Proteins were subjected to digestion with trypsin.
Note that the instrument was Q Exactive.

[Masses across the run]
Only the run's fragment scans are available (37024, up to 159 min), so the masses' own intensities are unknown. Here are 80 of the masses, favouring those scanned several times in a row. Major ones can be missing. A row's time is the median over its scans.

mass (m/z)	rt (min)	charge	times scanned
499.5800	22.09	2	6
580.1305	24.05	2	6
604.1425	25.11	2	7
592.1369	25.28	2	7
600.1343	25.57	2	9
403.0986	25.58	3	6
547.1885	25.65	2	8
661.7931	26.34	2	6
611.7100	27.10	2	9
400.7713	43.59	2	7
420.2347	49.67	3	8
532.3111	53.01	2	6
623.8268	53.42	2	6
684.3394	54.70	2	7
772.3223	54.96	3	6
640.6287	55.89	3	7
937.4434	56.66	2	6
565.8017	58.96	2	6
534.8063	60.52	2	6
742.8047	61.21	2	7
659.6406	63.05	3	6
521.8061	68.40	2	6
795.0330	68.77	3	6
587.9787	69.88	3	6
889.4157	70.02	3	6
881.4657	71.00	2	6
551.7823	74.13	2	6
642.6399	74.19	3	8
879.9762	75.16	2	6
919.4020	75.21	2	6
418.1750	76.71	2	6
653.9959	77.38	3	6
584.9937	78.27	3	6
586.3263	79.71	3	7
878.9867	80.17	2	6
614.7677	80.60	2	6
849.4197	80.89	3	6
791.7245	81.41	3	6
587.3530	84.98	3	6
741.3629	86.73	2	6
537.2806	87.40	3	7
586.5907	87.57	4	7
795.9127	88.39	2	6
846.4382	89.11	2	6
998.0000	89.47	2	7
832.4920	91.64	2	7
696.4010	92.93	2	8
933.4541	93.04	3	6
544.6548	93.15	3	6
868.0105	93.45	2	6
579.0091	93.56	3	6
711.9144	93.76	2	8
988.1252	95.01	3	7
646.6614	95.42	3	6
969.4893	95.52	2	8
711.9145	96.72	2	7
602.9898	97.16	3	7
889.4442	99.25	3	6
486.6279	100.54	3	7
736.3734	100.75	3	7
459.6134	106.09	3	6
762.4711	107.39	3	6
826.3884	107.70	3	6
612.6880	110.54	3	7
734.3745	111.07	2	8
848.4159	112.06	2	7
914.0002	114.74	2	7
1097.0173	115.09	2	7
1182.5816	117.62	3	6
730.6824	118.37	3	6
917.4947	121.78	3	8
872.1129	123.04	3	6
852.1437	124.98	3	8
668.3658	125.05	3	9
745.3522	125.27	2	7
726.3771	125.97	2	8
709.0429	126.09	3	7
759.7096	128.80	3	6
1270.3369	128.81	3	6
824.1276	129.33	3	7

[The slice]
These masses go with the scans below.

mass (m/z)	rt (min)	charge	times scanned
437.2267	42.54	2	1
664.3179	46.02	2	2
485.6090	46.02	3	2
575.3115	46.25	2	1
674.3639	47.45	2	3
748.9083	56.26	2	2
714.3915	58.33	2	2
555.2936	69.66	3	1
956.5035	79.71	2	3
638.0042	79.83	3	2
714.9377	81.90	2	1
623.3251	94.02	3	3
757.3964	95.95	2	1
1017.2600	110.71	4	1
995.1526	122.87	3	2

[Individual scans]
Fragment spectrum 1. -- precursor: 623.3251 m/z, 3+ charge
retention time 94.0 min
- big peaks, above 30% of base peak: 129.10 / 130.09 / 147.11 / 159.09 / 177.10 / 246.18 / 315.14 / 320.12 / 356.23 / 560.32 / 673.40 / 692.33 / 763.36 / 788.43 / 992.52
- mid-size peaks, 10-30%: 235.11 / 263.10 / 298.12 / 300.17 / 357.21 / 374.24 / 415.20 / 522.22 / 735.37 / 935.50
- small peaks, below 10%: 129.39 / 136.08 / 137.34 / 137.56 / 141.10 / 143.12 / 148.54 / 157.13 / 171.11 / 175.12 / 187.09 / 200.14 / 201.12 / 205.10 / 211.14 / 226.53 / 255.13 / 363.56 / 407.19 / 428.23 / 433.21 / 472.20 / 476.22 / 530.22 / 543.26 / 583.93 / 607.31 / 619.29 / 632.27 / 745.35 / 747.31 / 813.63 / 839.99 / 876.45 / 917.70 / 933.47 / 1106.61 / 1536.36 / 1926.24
Assigned peaks: 147.11 is y1 | 246.18 is y2 | 374.24 is y3 | 560.32 is y4 | 673.40 is y5 | 788.43 is y6 | 935.50 is y7 | 992.52 is y8 | 407.19 is b3 | 522.22 is b4 | 692.33 is b6 | 763.36 is b7 | 876.45 is b8 | 933.47 is b9 | 129.10 is y1-H2O | 130.09 is y1-NH3 | 356.23 is y3-H2O | 357.21 is y3-NH3 | 745.35 is b7-H2O | 735.37 is a7 | 143.12 is internal-IG-CO | 171.11 is internal-IG | 177.10 is internal-GF-CO | 205.10 is internal-GF | 235.11 is internal-FD-CO | 263.10 is internal-FD | 300.17 is internal-LW | 315.14 is internal-WQ | 320.12 is internal-GFD | 415.20 is internal-DLW | 428.23 is internal-LWQ | 433.21 is internal-LGFD | 543.26 is internal-DLWQ | 136.08 is Imm-Y | 159.09 is Imm-W
Sequences that fit:
1) KYDDIGALGFDLWQVK, probability 99%

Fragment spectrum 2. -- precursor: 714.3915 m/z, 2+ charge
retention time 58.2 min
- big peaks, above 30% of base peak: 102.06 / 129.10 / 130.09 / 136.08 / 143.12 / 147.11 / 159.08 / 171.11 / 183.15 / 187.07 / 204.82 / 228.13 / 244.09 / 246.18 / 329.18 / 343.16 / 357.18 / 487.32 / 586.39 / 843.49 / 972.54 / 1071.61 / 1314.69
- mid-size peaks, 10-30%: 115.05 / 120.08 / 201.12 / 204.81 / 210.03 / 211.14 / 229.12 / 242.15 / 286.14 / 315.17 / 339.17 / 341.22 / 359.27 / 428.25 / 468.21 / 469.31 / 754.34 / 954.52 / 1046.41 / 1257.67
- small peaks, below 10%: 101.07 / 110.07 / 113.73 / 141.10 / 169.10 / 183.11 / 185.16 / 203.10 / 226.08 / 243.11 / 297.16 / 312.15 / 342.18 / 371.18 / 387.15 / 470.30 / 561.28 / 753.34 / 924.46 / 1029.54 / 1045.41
Assigned peaks: 147.11 is y1 | 246.18 is y2 | 359.27 is y3 | 487.32 is y4 | 586.39 is y5 | 843.49 is y7 | 972.54 is y8 | 1071.61 is y9 | 1257.67 is y11 | 1314.69 is y12 | 171.11 is b2 | 228.13 is b3 | 357.18 is b4 | 129.10 is y1-H2O | 130.09 is y1-NH3 | 469.31 is y4-H2O | 470.30 is y4-NH3 | 954.52 is y8-H2O | 339.17 is b4-H2O | 143.12 is a2 | 329.18 is a4 | 115.05 is internal-GG | 159.08 is internal-GE-CO | 187.07 is internal-GE | 201.12 is internal-EV-CO | 226.08 is internal-GGE-H2O | 229.12 is internal-EV | 242.15 is internal-QL | 244.09 is internal-GGE | 286.14 is internal-GEV | 341.22 is internal-VQL | 343.16 is internal-GGEV | 387.15 is internal-EEQ | 101.07 is Imm-Q | 102.06 is Imm-E
Sequences that fit:
1) IGGEVEEQVQLVK, probability 99%

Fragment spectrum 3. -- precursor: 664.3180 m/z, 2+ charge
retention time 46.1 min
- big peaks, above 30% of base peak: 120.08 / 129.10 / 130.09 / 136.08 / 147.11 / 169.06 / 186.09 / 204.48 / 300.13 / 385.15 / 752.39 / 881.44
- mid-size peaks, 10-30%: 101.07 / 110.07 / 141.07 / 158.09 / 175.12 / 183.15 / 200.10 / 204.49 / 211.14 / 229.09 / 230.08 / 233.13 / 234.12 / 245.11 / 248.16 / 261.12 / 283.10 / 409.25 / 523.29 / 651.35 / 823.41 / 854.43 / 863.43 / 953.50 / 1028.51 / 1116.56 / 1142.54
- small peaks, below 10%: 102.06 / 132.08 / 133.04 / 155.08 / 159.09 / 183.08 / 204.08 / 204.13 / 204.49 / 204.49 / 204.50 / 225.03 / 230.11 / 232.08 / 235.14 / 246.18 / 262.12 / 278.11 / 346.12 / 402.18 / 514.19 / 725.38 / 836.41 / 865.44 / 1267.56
Assigned peaks: 147.11 is y1 | 246.18 is y2 | 409.25 is y3 | 523.29 is y4 | 651.35 is y5 | 752.39 is y6 | 881.44 is y7 | 1028.51 is y8 | 1142.54 is y9 | 186.09 is b2 | 300.13 is b3 | 129.10 is y1-H2O | 130.09 is y1-NH3 | 863.43 is y7-H2O | 169.06 is b2-NH3 | 283.10 is b3-NH3 | 158.09 is a2 | 229.09 is internal-NN | 230.11 is internal-TQ | 234.12 is internal-NF-CO | 262.12 is internal-NF | 278.11 is internal-NY | 101.07 is Imm-Q | 102.06 is Imm-E | 120.08 is Imm-F | 136.08 is Imm-Y
Sequences that fit:
1) ANNFETQNYVK, probability 99%

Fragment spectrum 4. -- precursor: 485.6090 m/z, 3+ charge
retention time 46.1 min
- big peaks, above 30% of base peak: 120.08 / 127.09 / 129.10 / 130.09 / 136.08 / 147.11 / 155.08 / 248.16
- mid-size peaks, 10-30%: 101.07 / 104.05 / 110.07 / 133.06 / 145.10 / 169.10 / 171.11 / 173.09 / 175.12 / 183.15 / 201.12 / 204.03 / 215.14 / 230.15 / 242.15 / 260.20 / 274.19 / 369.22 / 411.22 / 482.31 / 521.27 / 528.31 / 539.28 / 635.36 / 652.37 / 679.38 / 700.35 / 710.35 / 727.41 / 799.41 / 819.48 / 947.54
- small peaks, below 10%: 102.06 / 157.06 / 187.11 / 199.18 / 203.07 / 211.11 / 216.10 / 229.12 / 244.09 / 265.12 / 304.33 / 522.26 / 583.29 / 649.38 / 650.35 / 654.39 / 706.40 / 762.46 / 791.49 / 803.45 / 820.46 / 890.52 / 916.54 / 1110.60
Assigned peaks: 147.11 is y1 | 248.16 is y2 | 411.22 is y3 | 539.28 is y4 | 652.37 is y5 | 820.46 is y7 | 679.38 is y12^2 | 155.08 is b2 | 635.36 is b6 | 803.45 is b8 | 916.54 is b9 | 129.10 is y1-H2O | 130.09 is y1-NH3 | 230.15 is y2-H2O | 521.27 is y4-H2O | 522.26 is y4-NH3 | 127.09 is a2 | 169.10 is internal-PA | 242.15 is internal-IQ | 265.12 is internal-YT | 649.38 is internal-PIRNPA | 101.07 is Imm-Q | 136.08 is Imm-Y
Sequences that fit:
1) PGPIRNPAIQYTK, probability 99%

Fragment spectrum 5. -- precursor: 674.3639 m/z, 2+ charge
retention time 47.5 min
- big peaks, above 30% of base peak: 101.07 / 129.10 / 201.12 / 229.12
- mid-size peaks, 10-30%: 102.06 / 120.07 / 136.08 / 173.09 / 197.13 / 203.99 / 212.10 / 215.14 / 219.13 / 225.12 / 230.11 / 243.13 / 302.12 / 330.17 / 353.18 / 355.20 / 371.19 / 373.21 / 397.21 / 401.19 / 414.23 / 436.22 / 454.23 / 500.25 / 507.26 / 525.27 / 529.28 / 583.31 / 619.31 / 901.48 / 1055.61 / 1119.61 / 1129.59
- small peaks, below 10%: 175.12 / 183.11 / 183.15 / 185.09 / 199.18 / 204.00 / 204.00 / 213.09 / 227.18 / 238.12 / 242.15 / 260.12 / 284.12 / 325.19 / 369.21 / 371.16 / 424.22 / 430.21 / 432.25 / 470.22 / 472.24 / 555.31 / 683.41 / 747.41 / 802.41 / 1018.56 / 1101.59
Assigned peaks: 120.07 is y1 | 219.13 is y2 | 619.31 is y6 | 747.41 is y7 | 1018.56 is y10 | 1119.61 is y11 | 229.12 is b2 | 330.17 is b3 | 1129.59 is b11 | 102.06 is y1-H2O | 1101.59 is y11-H2O | 470.22 is b5-H2O | 583.31 is b6-H2O | 507.26 is b10-NH3^2 | 201.12 is a2 | 260.12 is internal-TGT | 302.12 is internal-P[+15.9949]GM | 373.21 is internal-TGTL | 401.19 is internal-P[+15.9949]GMV | 430.21 is internal-KP[+15.9949]GM | 500.25 is internal-P[+15.9949]GMVV
Sequences that fit:
1) VETGTLKP[+15.9949]GMVVT, probability 65%
2) VETGTLKPGM[+15.9949]VVT, probability 35%
The fragments leave the site open.

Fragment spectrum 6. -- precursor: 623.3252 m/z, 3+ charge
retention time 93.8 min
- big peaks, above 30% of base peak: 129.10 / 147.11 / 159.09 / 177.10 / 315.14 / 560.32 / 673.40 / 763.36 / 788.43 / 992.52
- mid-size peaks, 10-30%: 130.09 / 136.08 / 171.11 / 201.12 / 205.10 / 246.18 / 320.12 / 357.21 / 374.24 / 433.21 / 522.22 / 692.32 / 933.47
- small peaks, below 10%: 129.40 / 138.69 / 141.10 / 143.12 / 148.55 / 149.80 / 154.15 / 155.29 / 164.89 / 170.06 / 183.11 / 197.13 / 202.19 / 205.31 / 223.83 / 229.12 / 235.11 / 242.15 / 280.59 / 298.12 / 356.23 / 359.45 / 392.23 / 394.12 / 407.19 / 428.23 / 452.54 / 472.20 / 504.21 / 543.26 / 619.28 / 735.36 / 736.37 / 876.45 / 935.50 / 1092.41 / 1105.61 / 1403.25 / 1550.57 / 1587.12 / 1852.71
The same precursor as scan 1 and at about the same time. The peaks in common include scan 1's y1, y2, y3, y4, y5, y6, y7 and y8.
Assigned peaks: 147.11 is y1 | 246.18 is y2 | 374.24 is y3 | 560.32 is y4 | 673.40 is y5 | 788.43 is y6 | 935.50 is y7 | 992.52 is y8 | 1105.61 is y9 | 407.19 is b3 | 522.22 is b4 | 692.32 is b6 | 763.36 is b7 | 876.45 is b8 | 933.47 is b9 | 129.10 is y1-H2O | 130.09 is y1-NH3 | 356.23 is y3-H2O | 357.21 is y3-NH3 | 504.21 is b4-H2O | 735.36 is a7 | 143.12 is internal-IG-CO | 171.11 is internal-IG | 177.10 is internal-GF-CO | 201.12 is internal-DI-CO | 205.10 is internal-GF | 229.12 is internal-DI | 242.15 is internal-IGA | 315.14 is internal-WQ | 320.12 is internal-GFD | 394.12 is internal-YDD | 428.23 is internal-LWQ | 433.21 is internal-LGFD | 543.26 is internal-DLWQ | 136.08 is Imm-Y | 159.09 is Imm-W
Sequences that fit:
1) KYDDIGALGFDLWQVK, probability 99%

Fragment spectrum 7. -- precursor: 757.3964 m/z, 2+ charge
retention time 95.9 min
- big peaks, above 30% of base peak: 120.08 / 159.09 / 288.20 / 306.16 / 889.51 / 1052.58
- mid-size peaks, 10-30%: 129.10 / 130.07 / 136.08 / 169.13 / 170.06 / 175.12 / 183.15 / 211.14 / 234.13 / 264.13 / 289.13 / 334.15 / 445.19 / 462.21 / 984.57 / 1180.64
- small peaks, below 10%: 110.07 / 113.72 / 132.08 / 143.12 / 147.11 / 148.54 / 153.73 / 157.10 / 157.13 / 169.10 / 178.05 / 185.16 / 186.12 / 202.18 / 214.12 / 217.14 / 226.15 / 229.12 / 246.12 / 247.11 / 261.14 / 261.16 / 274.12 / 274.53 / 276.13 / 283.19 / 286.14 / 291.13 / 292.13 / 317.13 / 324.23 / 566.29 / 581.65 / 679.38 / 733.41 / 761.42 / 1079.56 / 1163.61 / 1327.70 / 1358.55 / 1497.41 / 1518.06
Assigned peaks: 175.12 is y1 | 288.20 is y2 | 566.29 is y4 | 679.38 is y5 | 889.51 is y7 | 1052.58 is y8 | 1180.64 is y9 | 1327.70 is y10 | 334.15 is b2 | 462.21 is b3 | 1163.61 is y9-NH3 | 445.19 is b3-NH3 | 306.16 is a2 | 183.15 is internal-PI-CO | 211.14 is internal-PI | 229.12 is internal-DI | 264.13 is internal-QY-CO | 276.13 is internal-FQ | 292.13 is internal-QY | 324.23 is internal-PII | 120.08 is Imm-F | 136.08 is Imm-Y | 159.09 is Imm-W
Sequences that fit:
1) WFQYPIIYDIR, probability 99%

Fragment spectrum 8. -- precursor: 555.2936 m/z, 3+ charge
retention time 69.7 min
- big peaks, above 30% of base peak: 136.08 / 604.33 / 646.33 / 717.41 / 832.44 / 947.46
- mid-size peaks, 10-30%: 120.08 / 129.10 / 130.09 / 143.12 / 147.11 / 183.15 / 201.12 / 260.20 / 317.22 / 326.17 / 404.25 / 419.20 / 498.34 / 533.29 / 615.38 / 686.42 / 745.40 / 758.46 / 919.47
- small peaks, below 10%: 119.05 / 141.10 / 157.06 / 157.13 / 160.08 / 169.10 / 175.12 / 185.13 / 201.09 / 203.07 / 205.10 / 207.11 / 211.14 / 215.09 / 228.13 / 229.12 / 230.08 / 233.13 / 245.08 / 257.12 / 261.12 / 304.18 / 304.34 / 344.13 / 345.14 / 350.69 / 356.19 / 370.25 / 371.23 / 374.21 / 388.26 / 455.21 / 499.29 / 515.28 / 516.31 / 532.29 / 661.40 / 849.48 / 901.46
Assigned peaks: 147.11 is y1 | 260.20 is y2 | 317.22 is y3 | 404.25 is y4 | 533.29 is y5 | 604.33 is y6 | 717.41 is y7 | 919.47 is y9 | 304.18 is b2 | 419.20 is b3 | 532.29 is b4 | 646.33 is b5 | 745.40 is b6 | 947.46 is b8 | 129.10 is y1-H2O | 130.09 is y1-NH3 | 515.28 is y5-H2O | 901.46 is y9-H2O | 832.44 is precursor^2 | 157.13 is internal-LA-CO | 185.13 is internal-LA | 201.09 is internal-AE | 201.12 is internal-DL-CO | 203.07 is internal-SD | 228.13 is internal-LN | 229.12 is internal-DL | 345.14 is internal-AESG | 120.08 is Imm-F
Sequences that fit:
1) FRDLNVSDLAESGLK, probability 99%

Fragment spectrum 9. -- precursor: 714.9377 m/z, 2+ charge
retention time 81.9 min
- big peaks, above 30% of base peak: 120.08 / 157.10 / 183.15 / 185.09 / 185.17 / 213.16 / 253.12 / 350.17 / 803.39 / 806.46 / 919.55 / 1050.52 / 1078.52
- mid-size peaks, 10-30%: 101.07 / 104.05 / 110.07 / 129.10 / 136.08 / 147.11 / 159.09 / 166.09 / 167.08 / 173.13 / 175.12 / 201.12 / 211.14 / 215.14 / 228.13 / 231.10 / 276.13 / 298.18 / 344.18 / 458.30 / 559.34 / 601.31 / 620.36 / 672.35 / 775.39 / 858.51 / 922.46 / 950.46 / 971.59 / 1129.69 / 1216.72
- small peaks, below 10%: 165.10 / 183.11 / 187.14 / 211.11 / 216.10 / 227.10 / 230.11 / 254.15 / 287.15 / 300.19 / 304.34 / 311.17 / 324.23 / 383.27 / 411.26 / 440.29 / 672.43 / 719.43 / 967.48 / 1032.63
Assigned peaks: 147.11 is y1 | 620.36 is y6 | 719.43 is y7 | 806.46 is y8 | 919.55 is y9 | 1032.63 is y10 | 1129.69 is y11 | 1216.72 is y12 | 213.16 is b2 | 300.19 is b3 | 129.10 is y1-H2O | 185.17 is a2
Sequences that fit:
1) LVSPLISVSLATTK, probability 99%

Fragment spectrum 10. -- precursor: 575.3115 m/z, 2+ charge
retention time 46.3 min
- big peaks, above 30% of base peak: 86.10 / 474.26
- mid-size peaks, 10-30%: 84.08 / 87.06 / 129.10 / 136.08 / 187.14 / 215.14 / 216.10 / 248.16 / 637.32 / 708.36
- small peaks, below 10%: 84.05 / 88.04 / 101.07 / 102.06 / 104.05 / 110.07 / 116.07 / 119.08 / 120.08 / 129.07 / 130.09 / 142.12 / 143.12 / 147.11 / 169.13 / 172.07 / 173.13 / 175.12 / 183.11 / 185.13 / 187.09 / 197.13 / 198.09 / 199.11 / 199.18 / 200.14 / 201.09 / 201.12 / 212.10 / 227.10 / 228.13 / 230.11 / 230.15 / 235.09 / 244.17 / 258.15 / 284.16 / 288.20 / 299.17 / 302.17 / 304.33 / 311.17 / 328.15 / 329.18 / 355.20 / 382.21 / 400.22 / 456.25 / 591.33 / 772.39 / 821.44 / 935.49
Assigned peaks: 147.11 is y1 | 248.16 is y2 | 474.26 is y4 | 637.32 is y5 | 708.36 is y6 | 821.44 is y7 | 935.49 is y8 | 215.14 is b2 | 329.18 is b3 | 129.10 is y1-H2O | 130.09 is y1-NH3 | 230.15 is y2-H2O | 456.25 is y4-H2O | 197.13 is b2-H2O | 311.17 is b3-H2O | 187.14 is a2 | 185.13 is internal-LA | 198.09 is internal-TN-H2O | 199.11 is internal-PE-CO | 200.14 is internal-NL-CO | 216.10 is internal-TN | 227.10 is internal-PE | 228.13 is internal-NL | 299.17 is internal-NLA | 328.15 is internal-PET | 400.22 is internal-TNLA | 84.05 is Imm-E-H2O | 84.08 is Imm-K-NH3 | 86.10 is Imm-L/I | 87.06 is Imm-N | 102.06 is Imm-E | 136.08 is Imm-Y
Sequences that fit:
1) ITNLAYPETK, probability 99%

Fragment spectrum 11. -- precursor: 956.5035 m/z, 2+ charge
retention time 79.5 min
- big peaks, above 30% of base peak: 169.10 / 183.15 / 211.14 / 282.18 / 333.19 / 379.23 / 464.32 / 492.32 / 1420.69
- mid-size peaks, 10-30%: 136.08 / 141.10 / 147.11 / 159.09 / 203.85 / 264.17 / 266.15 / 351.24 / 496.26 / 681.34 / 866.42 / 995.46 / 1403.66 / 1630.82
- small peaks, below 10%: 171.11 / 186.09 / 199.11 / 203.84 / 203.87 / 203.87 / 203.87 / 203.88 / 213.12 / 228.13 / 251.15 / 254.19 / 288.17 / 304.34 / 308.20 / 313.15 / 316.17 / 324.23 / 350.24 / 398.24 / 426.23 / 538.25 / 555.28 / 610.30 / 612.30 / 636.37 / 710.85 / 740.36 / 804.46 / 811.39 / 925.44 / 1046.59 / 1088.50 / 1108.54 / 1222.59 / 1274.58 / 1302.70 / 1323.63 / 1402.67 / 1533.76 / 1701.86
Assigned peaks: 147.11 is y1 | 333.19 is y2 | 496.26 is y3 | 610.30 is y4 | 681.34 is y5 | 866.42 is y7 | 995.46 is y8 | 1108.54 is y9 | 1222.59 is y10 | 1323.63 is y11 | 1420.69 is y12 | 710.85 is y12^2 | 1533.76 is y13 | 1630.82 is y14 | 1701.86 is y15 | 211.14 is b2 | 282.18 is b3 | 379.23 is b4 | 492.32 is b5 | 804.46 is b8 | 1046.59 is b10 | 1302.70 is b13 | 316.17 is y2-NH3 | 1402.67 is y12-H2O | 1403.66 is y12-NH3 | 264.17 is b3-H2O | 183.15 is a2 | 254.19 is a3 | 351.24 is a4 | 464.32 is a5 | 141.10 is internal-PA-CO | 169.10 is internal-PA | 171.11 is internal-PT-CO | 186.09 is internal-GQ | 199.11 is internal-PT | 228.13 is internal-NL | 266.15 is internal-PAP | 308.20 is internal-PIP | 313.15 is internal-PTN | 426.23 is internal-IPTN | 555.28 is internal-PTNLE | 612.30 is internal-PTNLEG | 636.37 is internal-PIPTNL | 136.08 is Imm-Y | 159.09 is Imm-W
Sequences that fit:
1) LPAPIPTNLEGQANYWK, probability 99%

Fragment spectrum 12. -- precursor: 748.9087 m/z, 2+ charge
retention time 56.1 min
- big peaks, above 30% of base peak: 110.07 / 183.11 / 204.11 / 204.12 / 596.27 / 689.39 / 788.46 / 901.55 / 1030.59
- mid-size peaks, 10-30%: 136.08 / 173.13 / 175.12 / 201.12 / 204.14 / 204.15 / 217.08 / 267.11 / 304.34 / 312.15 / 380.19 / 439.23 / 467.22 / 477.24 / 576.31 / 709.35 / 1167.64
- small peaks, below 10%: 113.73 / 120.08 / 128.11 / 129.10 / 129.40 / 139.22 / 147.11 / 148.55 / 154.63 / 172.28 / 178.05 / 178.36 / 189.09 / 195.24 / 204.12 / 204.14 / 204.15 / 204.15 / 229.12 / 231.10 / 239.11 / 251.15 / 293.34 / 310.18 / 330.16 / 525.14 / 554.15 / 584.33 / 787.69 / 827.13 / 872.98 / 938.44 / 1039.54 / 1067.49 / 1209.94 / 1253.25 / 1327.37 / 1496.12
Assigned peaks: 175.12 is y1 | 477.24 is y5 | 576.31 is y6 | 689.39 is y7 | 788.46 is y8 | 901.55 is y9 | 1030.59 is y10 | 1167.64 is y11 | 584.33 is y11^2 | 217.08 is b2 | 330.16 is b3 | 467.22 is b4 | 596.27 is b5 | 709.35 is b6 | 312.15 is b3-H2O | 189.09 is a2 | 439.23 is a4 | 239.11 is internal-HE-CO | 251.15 is internal-IH | 267.11 is internal-HE | 380.19 is internal-EIH | 110.07 is Imm-H
Sequences that fit:
1) SEIHEIVLVGGSTR, probability 99%

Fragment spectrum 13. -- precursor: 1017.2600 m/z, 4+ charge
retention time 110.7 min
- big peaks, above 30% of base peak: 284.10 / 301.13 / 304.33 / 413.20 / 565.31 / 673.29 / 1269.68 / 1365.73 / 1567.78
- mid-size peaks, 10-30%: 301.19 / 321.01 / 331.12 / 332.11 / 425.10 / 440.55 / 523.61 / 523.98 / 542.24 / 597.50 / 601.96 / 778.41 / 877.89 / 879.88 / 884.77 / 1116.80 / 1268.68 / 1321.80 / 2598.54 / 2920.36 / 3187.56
Assigned peaks: 565.31 is y5 | 1268.68 is y11 | 1365.73 is y12 | 1567.78 is y14 | 301.13 is b2 | 284.10 is b2-NH3 | 332.11 is internal-SDE | 413.20 is internal-PLSD | 542.24 is internal-PLSDE | 673.29 is internal-PLSDEM | 1269.68 is y11 isotope
Sequences that fit:
1) WNPLSDEMPYITLTSHIQ[+0.9840]SALVDSPPEIVQHGVFSR isolated at M+1, probability 35%
2) WNPLSDEMPYITLTSHIQSALVDSPPEIVQHGVFSR isolated at M+2, probability 25%
The 1 Da shift has two readings: isotope or deamidation.

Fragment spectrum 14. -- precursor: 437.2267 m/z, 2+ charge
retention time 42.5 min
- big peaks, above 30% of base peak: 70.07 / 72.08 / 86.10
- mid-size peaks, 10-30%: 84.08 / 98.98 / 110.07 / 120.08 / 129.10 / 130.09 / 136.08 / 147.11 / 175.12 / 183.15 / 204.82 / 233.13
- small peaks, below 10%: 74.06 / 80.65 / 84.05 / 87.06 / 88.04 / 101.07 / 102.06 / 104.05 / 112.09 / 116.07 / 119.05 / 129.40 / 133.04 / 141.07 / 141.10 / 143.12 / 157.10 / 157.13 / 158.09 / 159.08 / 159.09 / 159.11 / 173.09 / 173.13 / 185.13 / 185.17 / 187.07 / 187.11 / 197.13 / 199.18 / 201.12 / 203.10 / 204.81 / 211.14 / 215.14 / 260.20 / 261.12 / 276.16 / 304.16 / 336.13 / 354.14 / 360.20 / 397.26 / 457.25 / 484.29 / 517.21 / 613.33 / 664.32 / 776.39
Assigned peaks: 147.11 is y1 | 260.20 is y2 | 397.26 is y3 | 484.29 is y4 | 613.33 is y5 | 776.39 is y6 | 261.12 is b2 | 129.10 is y1-H2O | 130.09 is y1-NH3 | 233.13 is a2 | 336.13 is internal-ESH-H2O | 354.14 is internal-ESH | 517.21 is internal-YESH | 70.07 is Imm-P | 84.05 is Imm-E-H2O | 84.08 is Imm-K-NH3 | 86.10 is Imm-L/I | 102.06 is Imm-E | 110.07 is Imm-H | 136.08 is Imm-Y
Sequences that fit:
1) PYESHLK, probability 95%

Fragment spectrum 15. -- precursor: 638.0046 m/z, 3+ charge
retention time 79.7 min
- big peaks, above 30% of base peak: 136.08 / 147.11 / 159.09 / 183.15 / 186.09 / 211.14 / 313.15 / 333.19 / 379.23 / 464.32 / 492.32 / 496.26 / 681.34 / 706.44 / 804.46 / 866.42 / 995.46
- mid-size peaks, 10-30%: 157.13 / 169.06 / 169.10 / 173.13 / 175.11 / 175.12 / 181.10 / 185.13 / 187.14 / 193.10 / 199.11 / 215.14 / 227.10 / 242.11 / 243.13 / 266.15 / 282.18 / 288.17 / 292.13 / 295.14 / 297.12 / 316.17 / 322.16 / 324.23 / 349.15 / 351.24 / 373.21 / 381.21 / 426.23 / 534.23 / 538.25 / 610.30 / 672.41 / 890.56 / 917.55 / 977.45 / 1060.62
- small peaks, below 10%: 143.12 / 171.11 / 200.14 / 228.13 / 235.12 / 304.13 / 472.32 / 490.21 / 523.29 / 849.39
Same neutral mass as scan 11, at another charge and at about the same time. Shared peaks include scan 11's b8, y1, y2, y3, y4, y5, y7 and y8.
Assigned peaks: 147.11 is y1 | 333.19 is y2 | 496.26 is y3 | 610.30 is y4 | 681.34 is y5 | 866.42 is y7 | 995.46 is y8 | 211.14 is b2 | 282.18 is b3 | 379.23 is b4 | 492.32 is b5 | 804.46 is b8 | 917.55 is b9 | 316.17 is y2-NH3 | 849.39 is y7-NH3 | 977.45 is y8-H2O | 672.41 is b7-H2O | 183.15 is a2 | 351.24 is a4 | 464.32 is a5 | 169.10 is internal-PA | 171.11 is internal-PT-CO | 181.10 is internal-PT-H2O | 186.09 is internal-GQ | 199.11 is internal-PT | 200.14 is internal-NL-CO | 215.14 is internal-LE-CO | 228.13 is internal-NL | 243.13 is internal-LE | 266.15 is internal-PAP | 295.14 is internal-PTN-H2O | 313.15 is internal-PTN | 349.15 is internal-ANY | 426.23 is internal-IPTN | 523.29 is internal-PIPTN | 136.08 is Imm-Y | 159.09 is Imm-W
Sequences that fit:
1) LPAPIPTNLEGQANYWK, probability 99%

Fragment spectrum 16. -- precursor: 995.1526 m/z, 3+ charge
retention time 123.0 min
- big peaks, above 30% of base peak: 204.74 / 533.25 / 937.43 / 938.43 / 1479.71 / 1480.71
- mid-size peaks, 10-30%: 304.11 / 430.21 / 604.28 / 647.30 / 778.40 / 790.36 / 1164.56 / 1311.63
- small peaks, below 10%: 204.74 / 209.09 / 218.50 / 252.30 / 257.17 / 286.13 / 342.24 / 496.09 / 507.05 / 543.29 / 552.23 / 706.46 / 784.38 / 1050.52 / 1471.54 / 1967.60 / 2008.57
Assigned peaks: 533.25 is y4 | 604.28 is y5 | 790.36 is y6 | 937.43 is y7 | 1050.52 is y8 | 1164.56 is y9 | 1311.63 is y10 | 1479.71 is y12 | 304.11 is b3 | 552.23 is b5 | 778.40 is b7 | 647.30 is b6-H2O | 430.21 is internal-NPAF | 543.29 is internal-PAFNL | 938.43 is y7 isotope | 1480.71 is y12 isotope
Sequences that fit:
1) TSDFTLLELNNAANPAFNLFWAGWDR, probability 90%

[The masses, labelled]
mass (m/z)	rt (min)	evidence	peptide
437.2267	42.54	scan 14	PYESHLK
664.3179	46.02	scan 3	ANNFETQNYVK
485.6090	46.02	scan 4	PGPIRNPAIQYTK
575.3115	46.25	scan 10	ITNLAYPETK
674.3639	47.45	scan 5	VETGTLKP[+15.9949]GMVVT (site uncertain)
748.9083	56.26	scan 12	SEIHEIVLVGGSTR
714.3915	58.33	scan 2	IGGEVEEQVQLVK
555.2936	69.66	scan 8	FRDLNVSDLAESGLK
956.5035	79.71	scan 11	LPAPIPTNLEGQANYWK
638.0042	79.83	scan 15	LPAPIPTNLEGQANYWK
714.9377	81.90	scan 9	LVSPLISVSLATTK
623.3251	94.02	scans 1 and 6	KYDDIGALGFDLWQVK
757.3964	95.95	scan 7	WFQYPIIYDIR
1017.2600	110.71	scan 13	WNPLSDEMPYITLTSHIQ[+0.9840]SALVDSPPEIVQHGVFSR isolated at M+1 (only a guess)
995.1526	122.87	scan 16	TSDFTLLELNNAANPAFNLFWAGWDR